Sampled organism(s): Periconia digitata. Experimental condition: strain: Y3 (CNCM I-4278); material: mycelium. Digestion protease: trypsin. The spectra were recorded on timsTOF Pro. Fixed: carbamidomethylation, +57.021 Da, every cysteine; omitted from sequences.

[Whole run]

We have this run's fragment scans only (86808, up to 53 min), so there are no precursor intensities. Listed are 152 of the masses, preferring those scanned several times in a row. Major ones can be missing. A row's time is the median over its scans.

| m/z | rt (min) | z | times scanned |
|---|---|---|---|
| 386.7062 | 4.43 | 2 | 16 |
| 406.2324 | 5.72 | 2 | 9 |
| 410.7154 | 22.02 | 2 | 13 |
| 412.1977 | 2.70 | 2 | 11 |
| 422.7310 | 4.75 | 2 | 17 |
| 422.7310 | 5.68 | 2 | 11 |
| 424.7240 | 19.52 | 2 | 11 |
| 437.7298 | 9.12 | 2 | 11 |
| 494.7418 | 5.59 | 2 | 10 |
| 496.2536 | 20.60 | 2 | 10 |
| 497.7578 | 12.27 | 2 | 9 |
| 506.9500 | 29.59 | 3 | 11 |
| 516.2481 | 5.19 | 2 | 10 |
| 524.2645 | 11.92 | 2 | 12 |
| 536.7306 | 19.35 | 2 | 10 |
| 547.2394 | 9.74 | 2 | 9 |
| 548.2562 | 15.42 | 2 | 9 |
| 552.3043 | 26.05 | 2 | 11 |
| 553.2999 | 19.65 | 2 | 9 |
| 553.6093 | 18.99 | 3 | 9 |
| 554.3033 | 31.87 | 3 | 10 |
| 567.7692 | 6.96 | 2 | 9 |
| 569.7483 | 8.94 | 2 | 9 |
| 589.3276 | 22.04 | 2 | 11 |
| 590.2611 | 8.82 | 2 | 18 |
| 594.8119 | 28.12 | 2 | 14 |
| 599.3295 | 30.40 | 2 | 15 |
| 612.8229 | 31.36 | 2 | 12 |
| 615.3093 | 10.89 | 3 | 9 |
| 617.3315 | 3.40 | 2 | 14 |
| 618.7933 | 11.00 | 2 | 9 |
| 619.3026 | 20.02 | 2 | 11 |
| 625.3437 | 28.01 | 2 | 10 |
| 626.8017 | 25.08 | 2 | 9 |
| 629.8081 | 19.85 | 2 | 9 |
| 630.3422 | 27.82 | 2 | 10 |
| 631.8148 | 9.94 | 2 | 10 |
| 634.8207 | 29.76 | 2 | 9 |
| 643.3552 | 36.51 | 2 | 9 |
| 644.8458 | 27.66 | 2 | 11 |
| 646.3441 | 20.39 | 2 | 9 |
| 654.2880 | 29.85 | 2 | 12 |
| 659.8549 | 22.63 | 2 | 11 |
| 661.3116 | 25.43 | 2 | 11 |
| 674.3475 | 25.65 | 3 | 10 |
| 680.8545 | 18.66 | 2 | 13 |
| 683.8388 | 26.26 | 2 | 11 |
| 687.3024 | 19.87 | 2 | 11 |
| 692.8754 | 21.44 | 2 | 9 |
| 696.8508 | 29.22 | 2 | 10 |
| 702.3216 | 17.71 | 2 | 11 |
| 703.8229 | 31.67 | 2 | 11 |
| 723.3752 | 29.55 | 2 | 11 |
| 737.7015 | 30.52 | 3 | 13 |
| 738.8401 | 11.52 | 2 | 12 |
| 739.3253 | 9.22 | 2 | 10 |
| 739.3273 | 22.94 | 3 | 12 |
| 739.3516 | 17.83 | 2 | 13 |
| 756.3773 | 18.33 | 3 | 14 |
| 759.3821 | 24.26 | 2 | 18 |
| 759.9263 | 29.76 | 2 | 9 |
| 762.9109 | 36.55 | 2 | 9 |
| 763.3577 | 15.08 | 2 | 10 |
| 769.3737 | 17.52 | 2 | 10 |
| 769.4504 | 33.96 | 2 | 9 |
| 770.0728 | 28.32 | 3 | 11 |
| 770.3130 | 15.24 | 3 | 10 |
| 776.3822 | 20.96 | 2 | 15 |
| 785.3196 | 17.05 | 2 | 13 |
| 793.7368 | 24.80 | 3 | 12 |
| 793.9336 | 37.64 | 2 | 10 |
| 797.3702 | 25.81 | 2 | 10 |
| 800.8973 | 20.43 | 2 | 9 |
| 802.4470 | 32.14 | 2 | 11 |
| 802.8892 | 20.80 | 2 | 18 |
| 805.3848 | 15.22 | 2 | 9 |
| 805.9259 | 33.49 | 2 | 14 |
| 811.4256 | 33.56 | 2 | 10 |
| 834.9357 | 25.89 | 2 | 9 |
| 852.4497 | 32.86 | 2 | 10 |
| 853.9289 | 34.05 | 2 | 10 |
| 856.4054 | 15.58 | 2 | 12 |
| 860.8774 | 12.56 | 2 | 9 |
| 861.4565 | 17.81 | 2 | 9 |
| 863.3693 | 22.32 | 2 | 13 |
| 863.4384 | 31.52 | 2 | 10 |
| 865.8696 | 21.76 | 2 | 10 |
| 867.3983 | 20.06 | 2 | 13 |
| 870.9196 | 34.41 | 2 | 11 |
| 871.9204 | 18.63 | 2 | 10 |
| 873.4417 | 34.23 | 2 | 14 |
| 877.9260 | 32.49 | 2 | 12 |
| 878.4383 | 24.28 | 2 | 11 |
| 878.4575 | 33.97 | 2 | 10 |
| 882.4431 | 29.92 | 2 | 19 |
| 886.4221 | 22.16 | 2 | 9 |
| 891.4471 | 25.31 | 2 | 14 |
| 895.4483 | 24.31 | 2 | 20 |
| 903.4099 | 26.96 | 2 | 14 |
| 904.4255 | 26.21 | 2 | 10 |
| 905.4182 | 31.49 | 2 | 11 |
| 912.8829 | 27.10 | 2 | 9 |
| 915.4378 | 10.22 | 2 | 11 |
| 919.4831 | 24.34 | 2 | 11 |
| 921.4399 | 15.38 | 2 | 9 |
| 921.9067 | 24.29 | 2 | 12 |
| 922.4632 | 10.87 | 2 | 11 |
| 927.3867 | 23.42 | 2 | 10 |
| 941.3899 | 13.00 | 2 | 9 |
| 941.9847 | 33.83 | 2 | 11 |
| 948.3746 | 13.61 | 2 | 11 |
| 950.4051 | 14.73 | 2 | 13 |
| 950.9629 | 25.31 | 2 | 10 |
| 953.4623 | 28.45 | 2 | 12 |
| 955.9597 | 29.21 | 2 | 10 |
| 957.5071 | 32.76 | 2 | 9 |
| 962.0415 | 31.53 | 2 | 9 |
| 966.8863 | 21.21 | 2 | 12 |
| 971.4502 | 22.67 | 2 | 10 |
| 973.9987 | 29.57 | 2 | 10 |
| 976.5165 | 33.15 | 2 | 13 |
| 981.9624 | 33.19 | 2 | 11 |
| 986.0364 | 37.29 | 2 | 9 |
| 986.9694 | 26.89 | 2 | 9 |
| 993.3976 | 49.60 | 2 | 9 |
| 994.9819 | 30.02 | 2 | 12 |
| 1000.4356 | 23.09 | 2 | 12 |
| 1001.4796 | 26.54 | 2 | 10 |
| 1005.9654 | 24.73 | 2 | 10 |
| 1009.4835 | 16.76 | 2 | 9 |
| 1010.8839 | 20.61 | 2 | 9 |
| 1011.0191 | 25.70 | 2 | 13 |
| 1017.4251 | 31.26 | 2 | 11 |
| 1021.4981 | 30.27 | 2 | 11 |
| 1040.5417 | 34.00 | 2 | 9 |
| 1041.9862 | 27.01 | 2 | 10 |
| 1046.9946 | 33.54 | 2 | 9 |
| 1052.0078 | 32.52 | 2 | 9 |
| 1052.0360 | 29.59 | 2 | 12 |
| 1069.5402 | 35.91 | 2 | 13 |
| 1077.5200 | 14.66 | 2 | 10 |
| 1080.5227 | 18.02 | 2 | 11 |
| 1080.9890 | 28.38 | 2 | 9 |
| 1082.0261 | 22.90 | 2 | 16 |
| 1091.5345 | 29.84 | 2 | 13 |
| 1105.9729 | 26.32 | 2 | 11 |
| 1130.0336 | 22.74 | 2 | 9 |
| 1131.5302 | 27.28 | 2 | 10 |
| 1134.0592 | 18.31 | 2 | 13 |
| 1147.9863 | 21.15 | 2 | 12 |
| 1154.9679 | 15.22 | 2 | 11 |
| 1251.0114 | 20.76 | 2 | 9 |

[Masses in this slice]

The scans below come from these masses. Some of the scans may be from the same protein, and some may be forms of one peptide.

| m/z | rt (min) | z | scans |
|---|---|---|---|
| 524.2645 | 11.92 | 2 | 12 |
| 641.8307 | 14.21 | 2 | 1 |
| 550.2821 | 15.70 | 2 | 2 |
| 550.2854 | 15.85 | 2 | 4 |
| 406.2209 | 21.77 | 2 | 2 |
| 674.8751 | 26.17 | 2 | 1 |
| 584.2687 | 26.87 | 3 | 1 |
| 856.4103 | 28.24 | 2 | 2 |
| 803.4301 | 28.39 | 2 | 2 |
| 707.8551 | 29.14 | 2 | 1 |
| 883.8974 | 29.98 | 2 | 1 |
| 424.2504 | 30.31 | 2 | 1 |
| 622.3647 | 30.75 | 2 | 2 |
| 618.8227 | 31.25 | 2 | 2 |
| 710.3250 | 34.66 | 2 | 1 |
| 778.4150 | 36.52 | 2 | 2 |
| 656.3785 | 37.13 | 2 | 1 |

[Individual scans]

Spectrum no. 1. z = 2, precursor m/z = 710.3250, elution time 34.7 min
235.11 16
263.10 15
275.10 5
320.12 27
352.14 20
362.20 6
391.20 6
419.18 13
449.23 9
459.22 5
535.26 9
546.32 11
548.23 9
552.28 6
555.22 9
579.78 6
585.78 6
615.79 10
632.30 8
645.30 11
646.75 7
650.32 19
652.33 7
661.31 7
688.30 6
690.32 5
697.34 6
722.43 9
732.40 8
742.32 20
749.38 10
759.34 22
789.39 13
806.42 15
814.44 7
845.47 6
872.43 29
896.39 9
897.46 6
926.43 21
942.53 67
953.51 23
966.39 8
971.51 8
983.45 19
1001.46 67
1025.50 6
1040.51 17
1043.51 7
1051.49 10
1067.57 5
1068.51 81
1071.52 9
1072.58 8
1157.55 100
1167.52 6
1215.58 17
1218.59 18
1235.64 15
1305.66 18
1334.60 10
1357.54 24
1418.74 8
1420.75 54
Ions assigned: 352.14 (y3); 645.30 (y6); 759.34 (y7); 872.43 (y8); 1001.46 (y9); 1157.55 (y11); 263.10 (b2); 320.12 (b3); 419.18 (b4); 548.23 (b5); 661.31 (b6); 1068.51 (b10); 1215.58 (b11); 742.32 (y7-NH3); 983.45 (y9-H2O); 1051.49 (b10-NH3); 235.11 (a2); 391.20 (a4); 1040.51 (a10)
Candidates, best first:
1. DFGVELNHGVFEG, almost certain, 99%

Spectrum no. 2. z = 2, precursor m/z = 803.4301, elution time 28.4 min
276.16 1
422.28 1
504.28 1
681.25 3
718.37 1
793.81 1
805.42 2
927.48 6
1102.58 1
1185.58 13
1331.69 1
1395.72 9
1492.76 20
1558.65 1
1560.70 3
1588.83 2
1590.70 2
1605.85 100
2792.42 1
Ions assigned: 504.28 (y4); 718.37 (y6); 1185.58 (y10); 1395.72 (y12); 1492.76 (y13); 1102.58 (b10); 1605.85 (precursor)
Candidates, best first:
1. LPPLPQNQVDIDTR, highly likely, 90%

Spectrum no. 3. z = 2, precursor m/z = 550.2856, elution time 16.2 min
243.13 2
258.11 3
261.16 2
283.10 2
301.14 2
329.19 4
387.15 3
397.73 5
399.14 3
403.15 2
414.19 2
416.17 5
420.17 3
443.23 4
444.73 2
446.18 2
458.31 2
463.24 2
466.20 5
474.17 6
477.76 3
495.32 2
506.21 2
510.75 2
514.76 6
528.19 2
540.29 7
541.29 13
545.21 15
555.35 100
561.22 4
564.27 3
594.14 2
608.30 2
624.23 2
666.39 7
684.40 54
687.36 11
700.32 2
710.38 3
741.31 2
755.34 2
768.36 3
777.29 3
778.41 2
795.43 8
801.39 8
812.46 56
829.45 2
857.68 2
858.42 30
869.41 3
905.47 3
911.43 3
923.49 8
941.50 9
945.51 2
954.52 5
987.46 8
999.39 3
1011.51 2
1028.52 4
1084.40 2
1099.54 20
Ions assigned: 458.31 (y4); 555.35 (y5); 684.40 (y6); 812.46 (y7); 941.50 (y8); 1028.52 (y9); 514.76 (y9++); 416.17 (b4); 545.21 (b5); 755.34 (b7); 666.39 (y6-H2O); 795.43 (y7-NH3); 397.73 (y7-H2O++); 923.49 (y8-H2O); 1011.51 (y9-NH3); 399.14 (b4-NH3); 528.19 (b5-NH3); 541.29 (precursor-H2O++); 258.11 (EQ internal); 387.15 (EQE internal)
Candidates, best first:
1. ASEQEPLLGR, almost certain, 99%
Likely interfering peptide: IEGNFPNPGR/2 at m/z 550.78, with 243.13 (b2); 329.19 (y3); 414.19 (b4); 443.23 (y4); 801.39 (y7); 869.41 (b8)

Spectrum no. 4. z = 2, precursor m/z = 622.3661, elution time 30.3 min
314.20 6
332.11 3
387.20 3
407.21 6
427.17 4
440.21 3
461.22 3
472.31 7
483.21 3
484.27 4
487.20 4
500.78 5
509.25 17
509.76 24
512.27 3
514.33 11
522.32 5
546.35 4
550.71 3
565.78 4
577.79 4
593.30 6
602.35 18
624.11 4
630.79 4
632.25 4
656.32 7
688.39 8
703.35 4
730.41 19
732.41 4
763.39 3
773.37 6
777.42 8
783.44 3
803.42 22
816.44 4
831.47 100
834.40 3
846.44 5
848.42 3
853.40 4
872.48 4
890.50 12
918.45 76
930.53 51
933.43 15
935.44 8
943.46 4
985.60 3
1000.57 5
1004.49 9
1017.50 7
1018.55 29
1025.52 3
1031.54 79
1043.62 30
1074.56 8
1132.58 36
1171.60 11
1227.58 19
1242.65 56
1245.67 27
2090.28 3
Ions assigned: 602.35 (y6); 730.41 (y8); 831.47 (y9); 930.53 (y10); 1043.62 (y11); 522.32 (y11++); 314.20 (b3); 514.33 (b5)
Candidates, best first:
1. TVLVTGASGLLGR, highly likely, 90%
Likely interfering peptide: ITLDDTDAIIR/2 at m/z 623.33, with 803.42 (y7); 918.45 (y8); 1031.54 (y9); 1132.58 (y10)

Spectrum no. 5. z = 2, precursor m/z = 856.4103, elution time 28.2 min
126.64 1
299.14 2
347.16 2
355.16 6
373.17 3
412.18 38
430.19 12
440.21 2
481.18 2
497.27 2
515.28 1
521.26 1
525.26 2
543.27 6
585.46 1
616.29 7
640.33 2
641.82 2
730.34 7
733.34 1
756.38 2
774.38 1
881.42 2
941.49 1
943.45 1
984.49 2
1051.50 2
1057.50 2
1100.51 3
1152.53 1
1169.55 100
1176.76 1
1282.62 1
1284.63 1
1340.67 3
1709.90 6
Ions assigned: 347.16 (y3); 616.29 (y6); 730.34 (y7); 943.45 (y9); 1169.55 (y11); 1282.62 (y12); 641.82 (y12++); 756.38 (y15++); 373.17 (b4); 430.19 (b5); 543.27 (b6); 640.33 (b7); 1152.53 (y11-NH3); 355.16 (b4-H2O); 412.18 (b5-H2O); 525.26 (b6-H2O); 515.28 (a6); 440.21 (PENV internal)
Candidates, best first:
1. (ac)-ASATGIPENVNPTAGDR, almost certain, 99%

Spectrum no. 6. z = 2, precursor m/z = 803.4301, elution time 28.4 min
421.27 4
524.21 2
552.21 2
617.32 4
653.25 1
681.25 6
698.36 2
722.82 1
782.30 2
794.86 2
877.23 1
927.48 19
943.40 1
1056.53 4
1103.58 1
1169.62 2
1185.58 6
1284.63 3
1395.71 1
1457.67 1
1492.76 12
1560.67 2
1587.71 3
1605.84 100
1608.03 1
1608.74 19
The same precursor as scan 2 and at about the same time. Shared peaks include scan 2's y10, y12 and y13.
Ions assigned: 1185.58 (y10); 1395.71 (y12); 698.36 (y12++); 1492.76 (y13)
Candidates, best first:
1. LPPLPQNQVDIDTR, about even, 60%
2. something unlisted, about even, 40%

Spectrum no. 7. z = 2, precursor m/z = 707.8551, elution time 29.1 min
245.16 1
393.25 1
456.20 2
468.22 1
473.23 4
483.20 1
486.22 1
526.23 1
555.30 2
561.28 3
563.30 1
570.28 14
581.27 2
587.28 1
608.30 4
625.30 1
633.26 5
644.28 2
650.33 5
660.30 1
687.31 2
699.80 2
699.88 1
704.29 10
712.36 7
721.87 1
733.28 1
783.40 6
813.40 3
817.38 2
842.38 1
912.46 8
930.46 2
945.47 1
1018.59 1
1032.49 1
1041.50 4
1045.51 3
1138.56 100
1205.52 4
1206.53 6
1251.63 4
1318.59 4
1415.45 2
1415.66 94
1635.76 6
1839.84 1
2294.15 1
Ions assigned: 563.30 (y5); 650.33 (y6); 813.40 (y7); 912.46 (y8); 1041.50 (y9); 1138.56 (y10); 1251.63 (y11); 561.28 (y10-NH3++)
Candidates, best first:
1. YIPEVYSELSSK, almost certain, 99%

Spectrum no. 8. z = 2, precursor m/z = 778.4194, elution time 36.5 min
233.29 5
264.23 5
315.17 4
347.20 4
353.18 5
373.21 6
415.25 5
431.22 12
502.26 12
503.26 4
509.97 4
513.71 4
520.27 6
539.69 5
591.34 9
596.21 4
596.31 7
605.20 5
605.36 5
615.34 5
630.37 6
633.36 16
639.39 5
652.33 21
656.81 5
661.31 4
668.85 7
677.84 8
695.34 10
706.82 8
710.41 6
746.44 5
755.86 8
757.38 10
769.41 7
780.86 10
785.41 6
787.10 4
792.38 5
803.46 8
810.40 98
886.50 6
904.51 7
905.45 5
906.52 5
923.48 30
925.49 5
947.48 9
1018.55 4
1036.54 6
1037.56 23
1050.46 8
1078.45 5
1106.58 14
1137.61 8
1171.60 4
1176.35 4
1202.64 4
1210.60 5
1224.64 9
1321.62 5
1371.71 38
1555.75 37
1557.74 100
Ions assigned: 652.33 (y6); 810.40 (y8); 923.48 (y9); 1137.61 (y11); 1224.64 (y12); 1371.71 (y13); 633.36 (b6); 746.44 (b7); 803.46 (b8); 904.51 (b9); 315.17 (y3-H2O); 792.38 (y8-H2O); 1018.55 (y10-H2O); 677.84 (y13-NH3++); 502.26 (b5-H2O); 615.34 (b6-H2O); 886.50 (b9-H2O); 1106.58 (b11-H2O); 605.36 (a6); 769.41 (precursor-H2O++)
Candidates, best first:
1. AIFSTLLGTGYVADK, almost certain, 99%

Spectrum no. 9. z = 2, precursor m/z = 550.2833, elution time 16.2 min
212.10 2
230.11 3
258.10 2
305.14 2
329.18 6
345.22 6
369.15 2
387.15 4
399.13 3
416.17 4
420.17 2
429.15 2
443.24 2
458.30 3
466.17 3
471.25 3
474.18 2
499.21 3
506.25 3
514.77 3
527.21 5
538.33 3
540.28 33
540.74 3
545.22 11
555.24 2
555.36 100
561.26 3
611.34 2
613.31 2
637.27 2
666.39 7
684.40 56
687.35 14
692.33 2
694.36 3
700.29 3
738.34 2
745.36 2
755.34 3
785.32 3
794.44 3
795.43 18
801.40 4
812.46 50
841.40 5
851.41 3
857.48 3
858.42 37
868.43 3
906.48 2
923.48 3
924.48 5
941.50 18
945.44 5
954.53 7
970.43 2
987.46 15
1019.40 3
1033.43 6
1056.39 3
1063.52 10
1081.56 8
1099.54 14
The same precursor as scan 3 and at about the same time. Recurring here: scan 3's b5, b7, y4, y5, y6, y7, y8 and y9++.
Ions assigned: 345.22 (y3); 458.30 (y4); 555.36 (y5); 684.40 (y6); 812.46 (y7); 941.50 (y8); 471.25 (y8++); 514.77 (y9++); 416.17 (b4); 545.22 (b5); 755.34 (b7); 868.43 (b8); 538.33 (y5-NH3); 666.39 (y6-H2O); 794.44 (y7-H2O); 795.43 (y7-NH3); 923.48 (y8-H2O); 924.48 (y8-NH3); 506.25 (y9-NH3++); 527.21 (b5-H2O); 851.41 (b8-NH3); 387.15 (EQE internal)
Candidates, best first:
1. ASEQEPLLGR, almost certain, 99%
Likely interfering peptide: IEGNFPNPGR/2 at m/z 550.78, with 540.28 (y5); 561.26 (b5); 687.35 (y6); 858.42 (y8); 987.46 (y9)

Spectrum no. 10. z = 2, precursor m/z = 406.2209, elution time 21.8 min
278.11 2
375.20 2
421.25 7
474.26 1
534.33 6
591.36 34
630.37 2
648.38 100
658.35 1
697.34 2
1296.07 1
Ions assigned: 591.36 (y5); 648.38 (y6); 630.37 (y6-H2O)
Candidates, best first:
1. YGFSPIK, highly likely, 90%

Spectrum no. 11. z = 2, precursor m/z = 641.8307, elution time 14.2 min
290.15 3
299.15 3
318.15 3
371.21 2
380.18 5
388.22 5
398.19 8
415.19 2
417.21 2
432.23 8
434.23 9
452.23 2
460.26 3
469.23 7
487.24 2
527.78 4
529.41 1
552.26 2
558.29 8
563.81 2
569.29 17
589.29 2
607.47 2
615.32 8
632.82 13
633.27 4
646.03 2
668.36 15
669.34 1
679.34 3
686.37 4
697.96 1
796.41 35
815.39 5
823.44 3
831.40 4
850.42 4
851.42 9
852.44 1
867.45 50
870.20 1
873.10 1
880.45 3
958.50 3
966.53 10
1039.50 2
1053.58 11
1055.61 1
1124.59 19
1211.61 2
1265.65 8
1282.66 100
Ions assigned: 432.23 (y3); 569.29 (y4); 668.36 (y5); 796.41 (y6); 867.45 (y7); 434.23 (y7++); 966.53 (y8); 1053.58 (y9); 1124.59 (y10); 1211.61 (y11); 487.24 (b6); 615.32 (b7); 851.42 (b9); 552.26 (y4-NH3); 850.42 (y7-NH3); 398.19 (b5-H2O); 469.23 (b6-H2O); 417.21 (b9-H2O++); 823.44 (a9); 632.82 (precursor-H2O++); 1282.66 (precursor)
Candidates, best first:
1. ASASVAQVHWAR, almost certain, 99%

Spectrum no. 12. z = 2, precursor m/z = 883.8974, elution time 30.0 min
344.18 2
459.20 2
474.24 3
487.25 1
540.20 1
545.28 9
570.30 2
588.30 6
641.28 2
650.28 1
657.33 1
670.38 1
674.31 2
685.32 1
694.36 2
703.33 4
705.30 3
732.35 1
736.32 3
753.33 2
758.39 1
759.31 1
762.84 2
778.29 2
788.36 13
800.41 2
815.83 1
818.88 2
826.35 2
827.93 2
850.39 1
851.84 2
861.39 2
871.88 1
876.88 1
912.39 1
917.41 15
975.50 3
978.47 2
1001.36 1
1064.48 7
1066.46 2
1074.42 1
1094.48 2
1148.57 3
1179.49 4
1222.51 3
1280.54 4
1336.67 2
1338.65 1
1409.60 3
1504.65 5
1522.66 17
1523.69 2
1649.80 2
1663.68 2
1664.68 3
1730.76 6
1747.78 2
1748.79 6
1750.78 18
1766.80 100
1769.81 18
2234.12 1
Ions assigned: 474.24 (y4); 545.28 (y5); 674.31 (y6); 788.36 (y7); 917.41 (y8); 459.20 (y8++); 1064.48 (y9); 1179.49 (y10); 1280.54 (y11); 1409.60 (y12); 705.30 (y12++); 1522.66 (y13); 487.25 (b4); 588.30 (b5); 703.33 (b6); 850.39 (b7); 1222.51 (b10); 753.33 (y13-NH3++); 570.30 (b5-H2O); 685.32 (b6-H2O); 1504.65 (b13-NH3); 1766.80 (precursor); 344.18 (LET internal)
Candidates, best first:
1. LMLETDFENEANNAR, almost certain, 99%

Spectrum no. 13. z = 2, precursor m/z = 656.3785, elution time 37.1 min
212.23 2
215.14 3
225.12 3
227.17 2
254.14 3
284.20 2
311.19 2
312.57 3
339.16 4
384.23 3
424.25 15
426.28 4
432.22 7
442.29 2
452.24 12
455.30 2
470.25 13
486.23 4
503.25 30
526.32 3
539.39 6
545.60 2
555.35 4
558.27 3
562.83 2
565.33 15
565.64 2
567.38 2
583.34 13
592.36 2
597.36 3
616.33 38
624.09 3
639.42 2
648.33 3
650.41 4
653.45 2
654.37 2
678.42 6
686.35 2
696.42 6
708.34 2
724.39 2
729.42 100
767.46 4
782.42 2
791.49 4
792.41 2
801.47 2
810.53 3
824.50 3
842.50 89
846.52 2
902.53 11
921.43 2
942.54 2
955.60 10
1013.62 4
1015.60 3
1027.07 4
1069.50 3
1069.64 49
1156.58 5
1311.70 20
Ions assigned: 432.22 (y3); 503.25 (y4); 616.33 (y5); 729.42 (y6); 842.50 (y7); 955.60 (y8); 1069.64 (y10); 470.25 (b5); 583.34 (b6); 696.42 (b7); 486.23 (y4-NH3); 824.50 (y7-H2O); 526.32 (y10-H2O++); 225.12 (b2-H2O); 452.24 (b5-H2O); 565.33 (b6-H2O); 678.42 (b7-H2O); 215.14 (a2); 555.35 (a6); 284.20 (GLL internal)
Candidates, best first:
1. ELGGLLLLAQER, almost certain, 99%

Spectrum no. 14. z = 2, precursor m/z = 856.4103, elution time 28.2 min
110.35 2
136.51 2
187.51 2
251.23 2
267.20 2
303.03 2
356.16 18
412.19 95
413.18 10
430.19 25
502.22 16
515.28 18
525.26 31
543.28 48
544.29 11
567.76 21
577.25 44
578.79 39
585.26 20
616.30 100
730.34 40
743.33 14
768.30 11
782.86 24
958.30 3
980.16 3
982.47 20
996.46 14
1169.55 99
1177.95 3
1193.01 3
Same precursor as scan 5 and at about the same time. The peaks in common include that scan's b5, b6, y6, y7 and y11.
Ions assigned: 616.30 (y6); 730.34 (y7); 1169.55 (y11); 430.19 (b5); 543.28 (b6); 982.47 (b10); 502.22 (y5-NH3); 412.19 (b5-H2O); 525.26 (b6-H2O); 515.28 (a6)
Candidates, best first:
1. (ac)-ASATGIPENVNPTAGDR, highly likely, 90%

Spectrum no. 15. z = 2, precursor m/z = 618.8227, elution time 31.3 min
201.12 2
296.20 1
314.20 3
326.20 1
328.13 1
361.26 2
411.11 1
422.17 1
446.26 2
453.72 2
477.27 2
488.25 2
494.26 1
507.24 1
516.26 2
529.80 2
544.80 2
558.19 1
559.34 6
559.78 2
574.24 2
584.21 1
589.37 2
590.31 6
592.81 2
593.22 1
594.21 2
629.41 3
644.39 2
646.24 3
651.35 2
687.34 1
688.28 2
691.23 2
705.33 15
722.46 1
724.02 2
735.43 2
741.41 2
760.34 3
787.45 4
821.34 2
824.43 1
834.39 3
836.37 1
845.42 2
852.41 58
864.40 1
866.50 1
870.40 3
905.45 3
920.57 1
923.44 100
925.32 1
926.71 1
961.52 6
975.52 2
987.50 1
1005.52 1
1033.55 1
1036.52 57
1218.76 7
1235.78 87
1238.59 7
Ions assigned: 590.31 (y5); 705.33 (y6); 852.41 (y7); 923.44 (y8); 1036.52 (y9); 201.12 (b2); 314.20 (b3); 687.34 (y6-H2O); 834.39 (y7-H2O); 453.72 (y8-NH3++); 296.20 (b3-H2O)
Candidates, best first:
1. SLLAFDNDTIK, almost certain, 99%
Likely interfering peptide: EFSSDLLIDAK/2 at m/z 619.32, with 446.26 (y4); 559.34 (y5); 787.45 (y7); 905.45 (b8)

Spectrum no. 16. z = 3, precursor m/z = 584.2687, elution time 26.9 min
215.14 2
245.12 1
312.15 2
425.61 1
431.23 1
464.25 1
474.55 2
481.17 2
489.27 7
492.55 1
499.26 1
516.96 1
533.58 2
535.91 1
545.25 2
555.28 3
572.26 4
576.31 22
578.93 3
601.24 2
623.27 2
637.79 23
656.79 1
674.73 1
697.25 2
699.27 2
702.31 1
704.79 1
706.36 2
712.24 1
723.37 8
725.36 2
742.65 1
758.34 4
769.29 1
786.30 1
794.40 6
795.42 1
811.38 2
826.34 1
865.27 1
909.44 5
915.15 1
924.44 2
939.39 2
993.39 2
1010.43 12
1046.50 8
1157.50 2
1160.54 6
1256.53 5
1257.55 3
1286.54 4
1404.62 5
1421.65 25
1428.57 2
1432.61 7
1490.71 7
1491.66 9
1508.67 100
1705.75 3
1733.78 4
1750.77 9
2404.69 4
Ions assigned: 489.27 (y4); 576.31 (y5); 723.37 (y6); 794.40 (y7); 909.44 (y8); 1046.50 (y9); 1160.54 (y10); 637.79 (y11++); 1421.65 (y12); 474.55 (y12+++); 1508.67 (y13); 811.38 (y14++); 245.12 (y2-NH3); 706.36 (y6-NH3); 572.26 (y10-NH3++); 1257.55 (y11-NH3); 1404.62 (y12-NH3); 702.31 (y12-H2O++); 1491.66 (y13-NH3); 312.15 (b3-H2O); 939.39 (b8-H2O); 1010.43 (b9-H2O); 1157.50 (b10-H2O); 623.27 (b11-NH3++); 215.14 (a2); 481.17 (NNHD internal)
Candidates, best first:
1. ELSFNNHDAFSNLSR, almost certain, 99%

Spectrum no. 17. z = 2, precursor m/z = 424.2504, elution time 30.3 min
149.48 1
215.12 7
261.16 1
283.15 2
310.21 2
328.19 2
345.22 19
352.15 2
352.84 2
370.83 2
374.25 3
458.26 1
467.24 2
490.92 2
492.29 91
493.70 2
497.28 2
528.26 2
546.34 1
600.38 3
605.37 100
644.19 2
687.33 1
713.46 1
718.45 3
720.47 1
Ions assigned: 345.22 (y3); 492.29 (y4); 605.37 (y5); 718.45 (y6); 328.19 (y3-NH3); 261.16 (IF internal)
Candidates, best first:
1. ELIFIGR, almost certain, 99%

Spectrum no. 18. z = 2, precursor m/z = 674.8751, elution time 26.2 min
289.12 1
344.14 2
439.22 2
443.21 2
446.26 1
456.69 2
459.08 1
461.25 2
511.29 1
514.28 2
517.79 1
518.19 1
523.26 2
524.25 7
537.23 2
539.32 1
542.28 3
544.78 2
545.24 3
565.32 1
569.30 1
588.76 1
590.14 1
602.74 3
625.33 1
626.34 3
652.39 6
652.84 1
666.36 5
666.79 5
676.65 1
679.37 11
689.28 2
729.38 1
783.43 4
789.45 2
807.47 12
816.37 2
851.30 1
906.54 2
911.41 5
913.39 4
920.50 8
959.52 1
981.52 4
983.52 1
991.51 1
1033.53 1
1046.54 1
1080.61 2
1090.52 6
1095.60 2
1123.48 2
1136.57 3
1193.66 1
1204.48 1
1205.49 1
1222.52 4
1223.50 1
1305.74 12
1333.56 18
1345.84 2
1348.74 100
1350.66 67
Ions assigned: 679.37 (y6); 807.47 (y7); 906.54 (y8); 511.29 (y9++); 1136.57 (y10); 443.21 (b4); 542.28 (b5); 981.52 (b9); 1080.61 (b10); 1193.66 (b11); 789.45 (y7-H2O); 514.28 (a5); 666.36 (precursor-NH3++); 1348.74 (precursor)
Candidates, best first:
1. VLDDVKPDVVIH, highly likely, 90%

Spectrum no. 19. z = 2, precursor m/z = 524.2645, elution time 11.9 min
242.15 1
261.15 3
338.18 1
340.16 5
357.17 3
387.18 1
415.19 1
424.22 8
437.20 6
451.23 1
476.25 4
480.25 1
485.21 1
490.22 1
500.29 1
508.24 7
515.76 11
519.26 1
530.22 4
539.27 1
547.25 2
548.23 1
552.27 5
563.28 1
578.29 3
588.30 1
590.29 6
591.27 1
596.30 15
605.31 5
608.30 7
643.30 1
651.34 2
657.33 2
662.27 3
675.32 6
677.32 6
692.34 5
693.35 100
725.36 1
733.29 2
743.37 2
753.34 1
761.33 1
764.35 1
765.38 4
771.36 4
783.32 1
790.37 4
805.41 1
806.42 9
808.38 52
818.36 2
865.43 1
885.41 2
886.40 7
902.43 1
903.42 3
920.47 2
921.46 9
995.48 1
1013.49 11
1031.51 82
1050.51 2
Ions assigned: nothing assigned
Candidates, best first: unidentified

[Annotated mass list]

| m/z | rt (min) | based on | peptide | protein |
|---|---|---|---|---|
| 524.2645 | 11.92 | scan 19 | not assigned | - |
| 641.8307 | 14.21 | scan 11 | ASASVAQVHWAR | ABC1 atypical kinase-like domain-containing protein (A0A9W4UJ74) |
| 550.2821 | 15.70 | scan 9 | ASEQEPLLGR | Cytochrome b561 domain-containing protein (A0A9W4XVI2) |
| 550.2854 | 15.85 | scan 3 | ASEQEPLLGR | Cytochrome b561 domain-containing protein (A0A9W4XVI2) |
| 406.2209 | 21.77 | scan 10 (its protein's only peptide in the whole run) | YGFSPIK | Major facilitator superfamily (MFS) profile domain-containing protein (A0A9W4XRY9) (rests on one peptide) |
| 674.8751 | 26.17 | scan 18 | VLDDVKPDVVIH | RmlD-like substrate binding domain-containing protein (A0A9W4XIE9) |
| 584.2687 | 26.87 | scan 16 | ELSFNNHDAFSNLSR | Uncharacterized protein (A0A9W4UER5) |
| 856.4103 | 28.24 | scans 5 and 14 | (ac)-ASATGIPENVNPTAGDR | Cytochrome b561 domain-containing protein (A0A9W4XVI2) |
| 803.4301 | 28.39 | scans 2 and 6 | LPPLPQNQVDIDTR | ABC1 atypical kinase-like domain-containing protein (A0A9W4UJ74) |
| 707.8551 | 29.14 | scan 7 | YIPEVYSELSSK | ABC1 atypical kinase-like domain-containing protein (A0A9W4UJ74) |
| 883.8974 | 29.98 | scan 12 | LMLETDFENEANNAR | ABC1 atypical kinase-like domain-containing protein (A0A9W4UJ74) |
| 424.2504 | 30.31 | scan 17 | ELIFIGR | ABC1 atypical kinase-like domain-containing protein (A0A9W4UJ74) |
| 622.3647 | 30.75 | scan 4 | TVLVTGASGLLGR | RmlD-like substrate binding domain-containing protein (A0A9W4XIE9) |
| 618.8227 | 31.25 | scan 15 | SLLAFDNDTIK | ABC1 atypical kinase-like domain-containing protein (A0A9W4UJ74) |
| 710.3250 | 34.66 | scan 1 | DFGVELNHGVFEG | ABC1 atypical kinase-like domain-containing protein (A0A9W4UJ74) |
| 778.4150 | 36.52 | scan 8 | AIFSTLLGTGYVADK | ABC1 atypical kinase-like domain-containing protein (A0A9W4UJ74) |
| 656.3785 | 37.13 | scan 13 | ELGGLLLLAQER | Uncharacterized protein (A0A9W4UER5) |

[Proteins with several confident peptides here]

- Scans 1, 2, 7, 8, 11, 12, 15 and 17: 8 peptides of ABC1 atypical kinase-like domain-containing protein (PDIGIT_LOCUS8757, A0A9W4UJ74). These scans cover residues 77-91, 223-234, 287-301, 318-329, 368-381, 479-489, 560-566 and 657-669 of its 669 residues. Scan 6 may belong here too.
- Scans 3, 5, 9 and 14: 2 peptides of Cytochrome b561 domain-containing protein (PDIGIT_LOCUS7628, A0A9W4XVI2). These scans cover residues 2-28 of its 248 residues.
- Scans 4 and 18: 2 peptides of RmlD-like substrate binding domain-containing protein (PDIGIT_LOCUS2686, A0A9W4XIE9). These scans cover residues 4-16 and 56-67 of its 318 residues.
- Scans 13 and 16: 2 peptides of Uncharacterized protein (PDIGIT_LOCUS7651, A0A9W4UER5). These scans cover residues 145-159 and 423-434 of its 623 residues.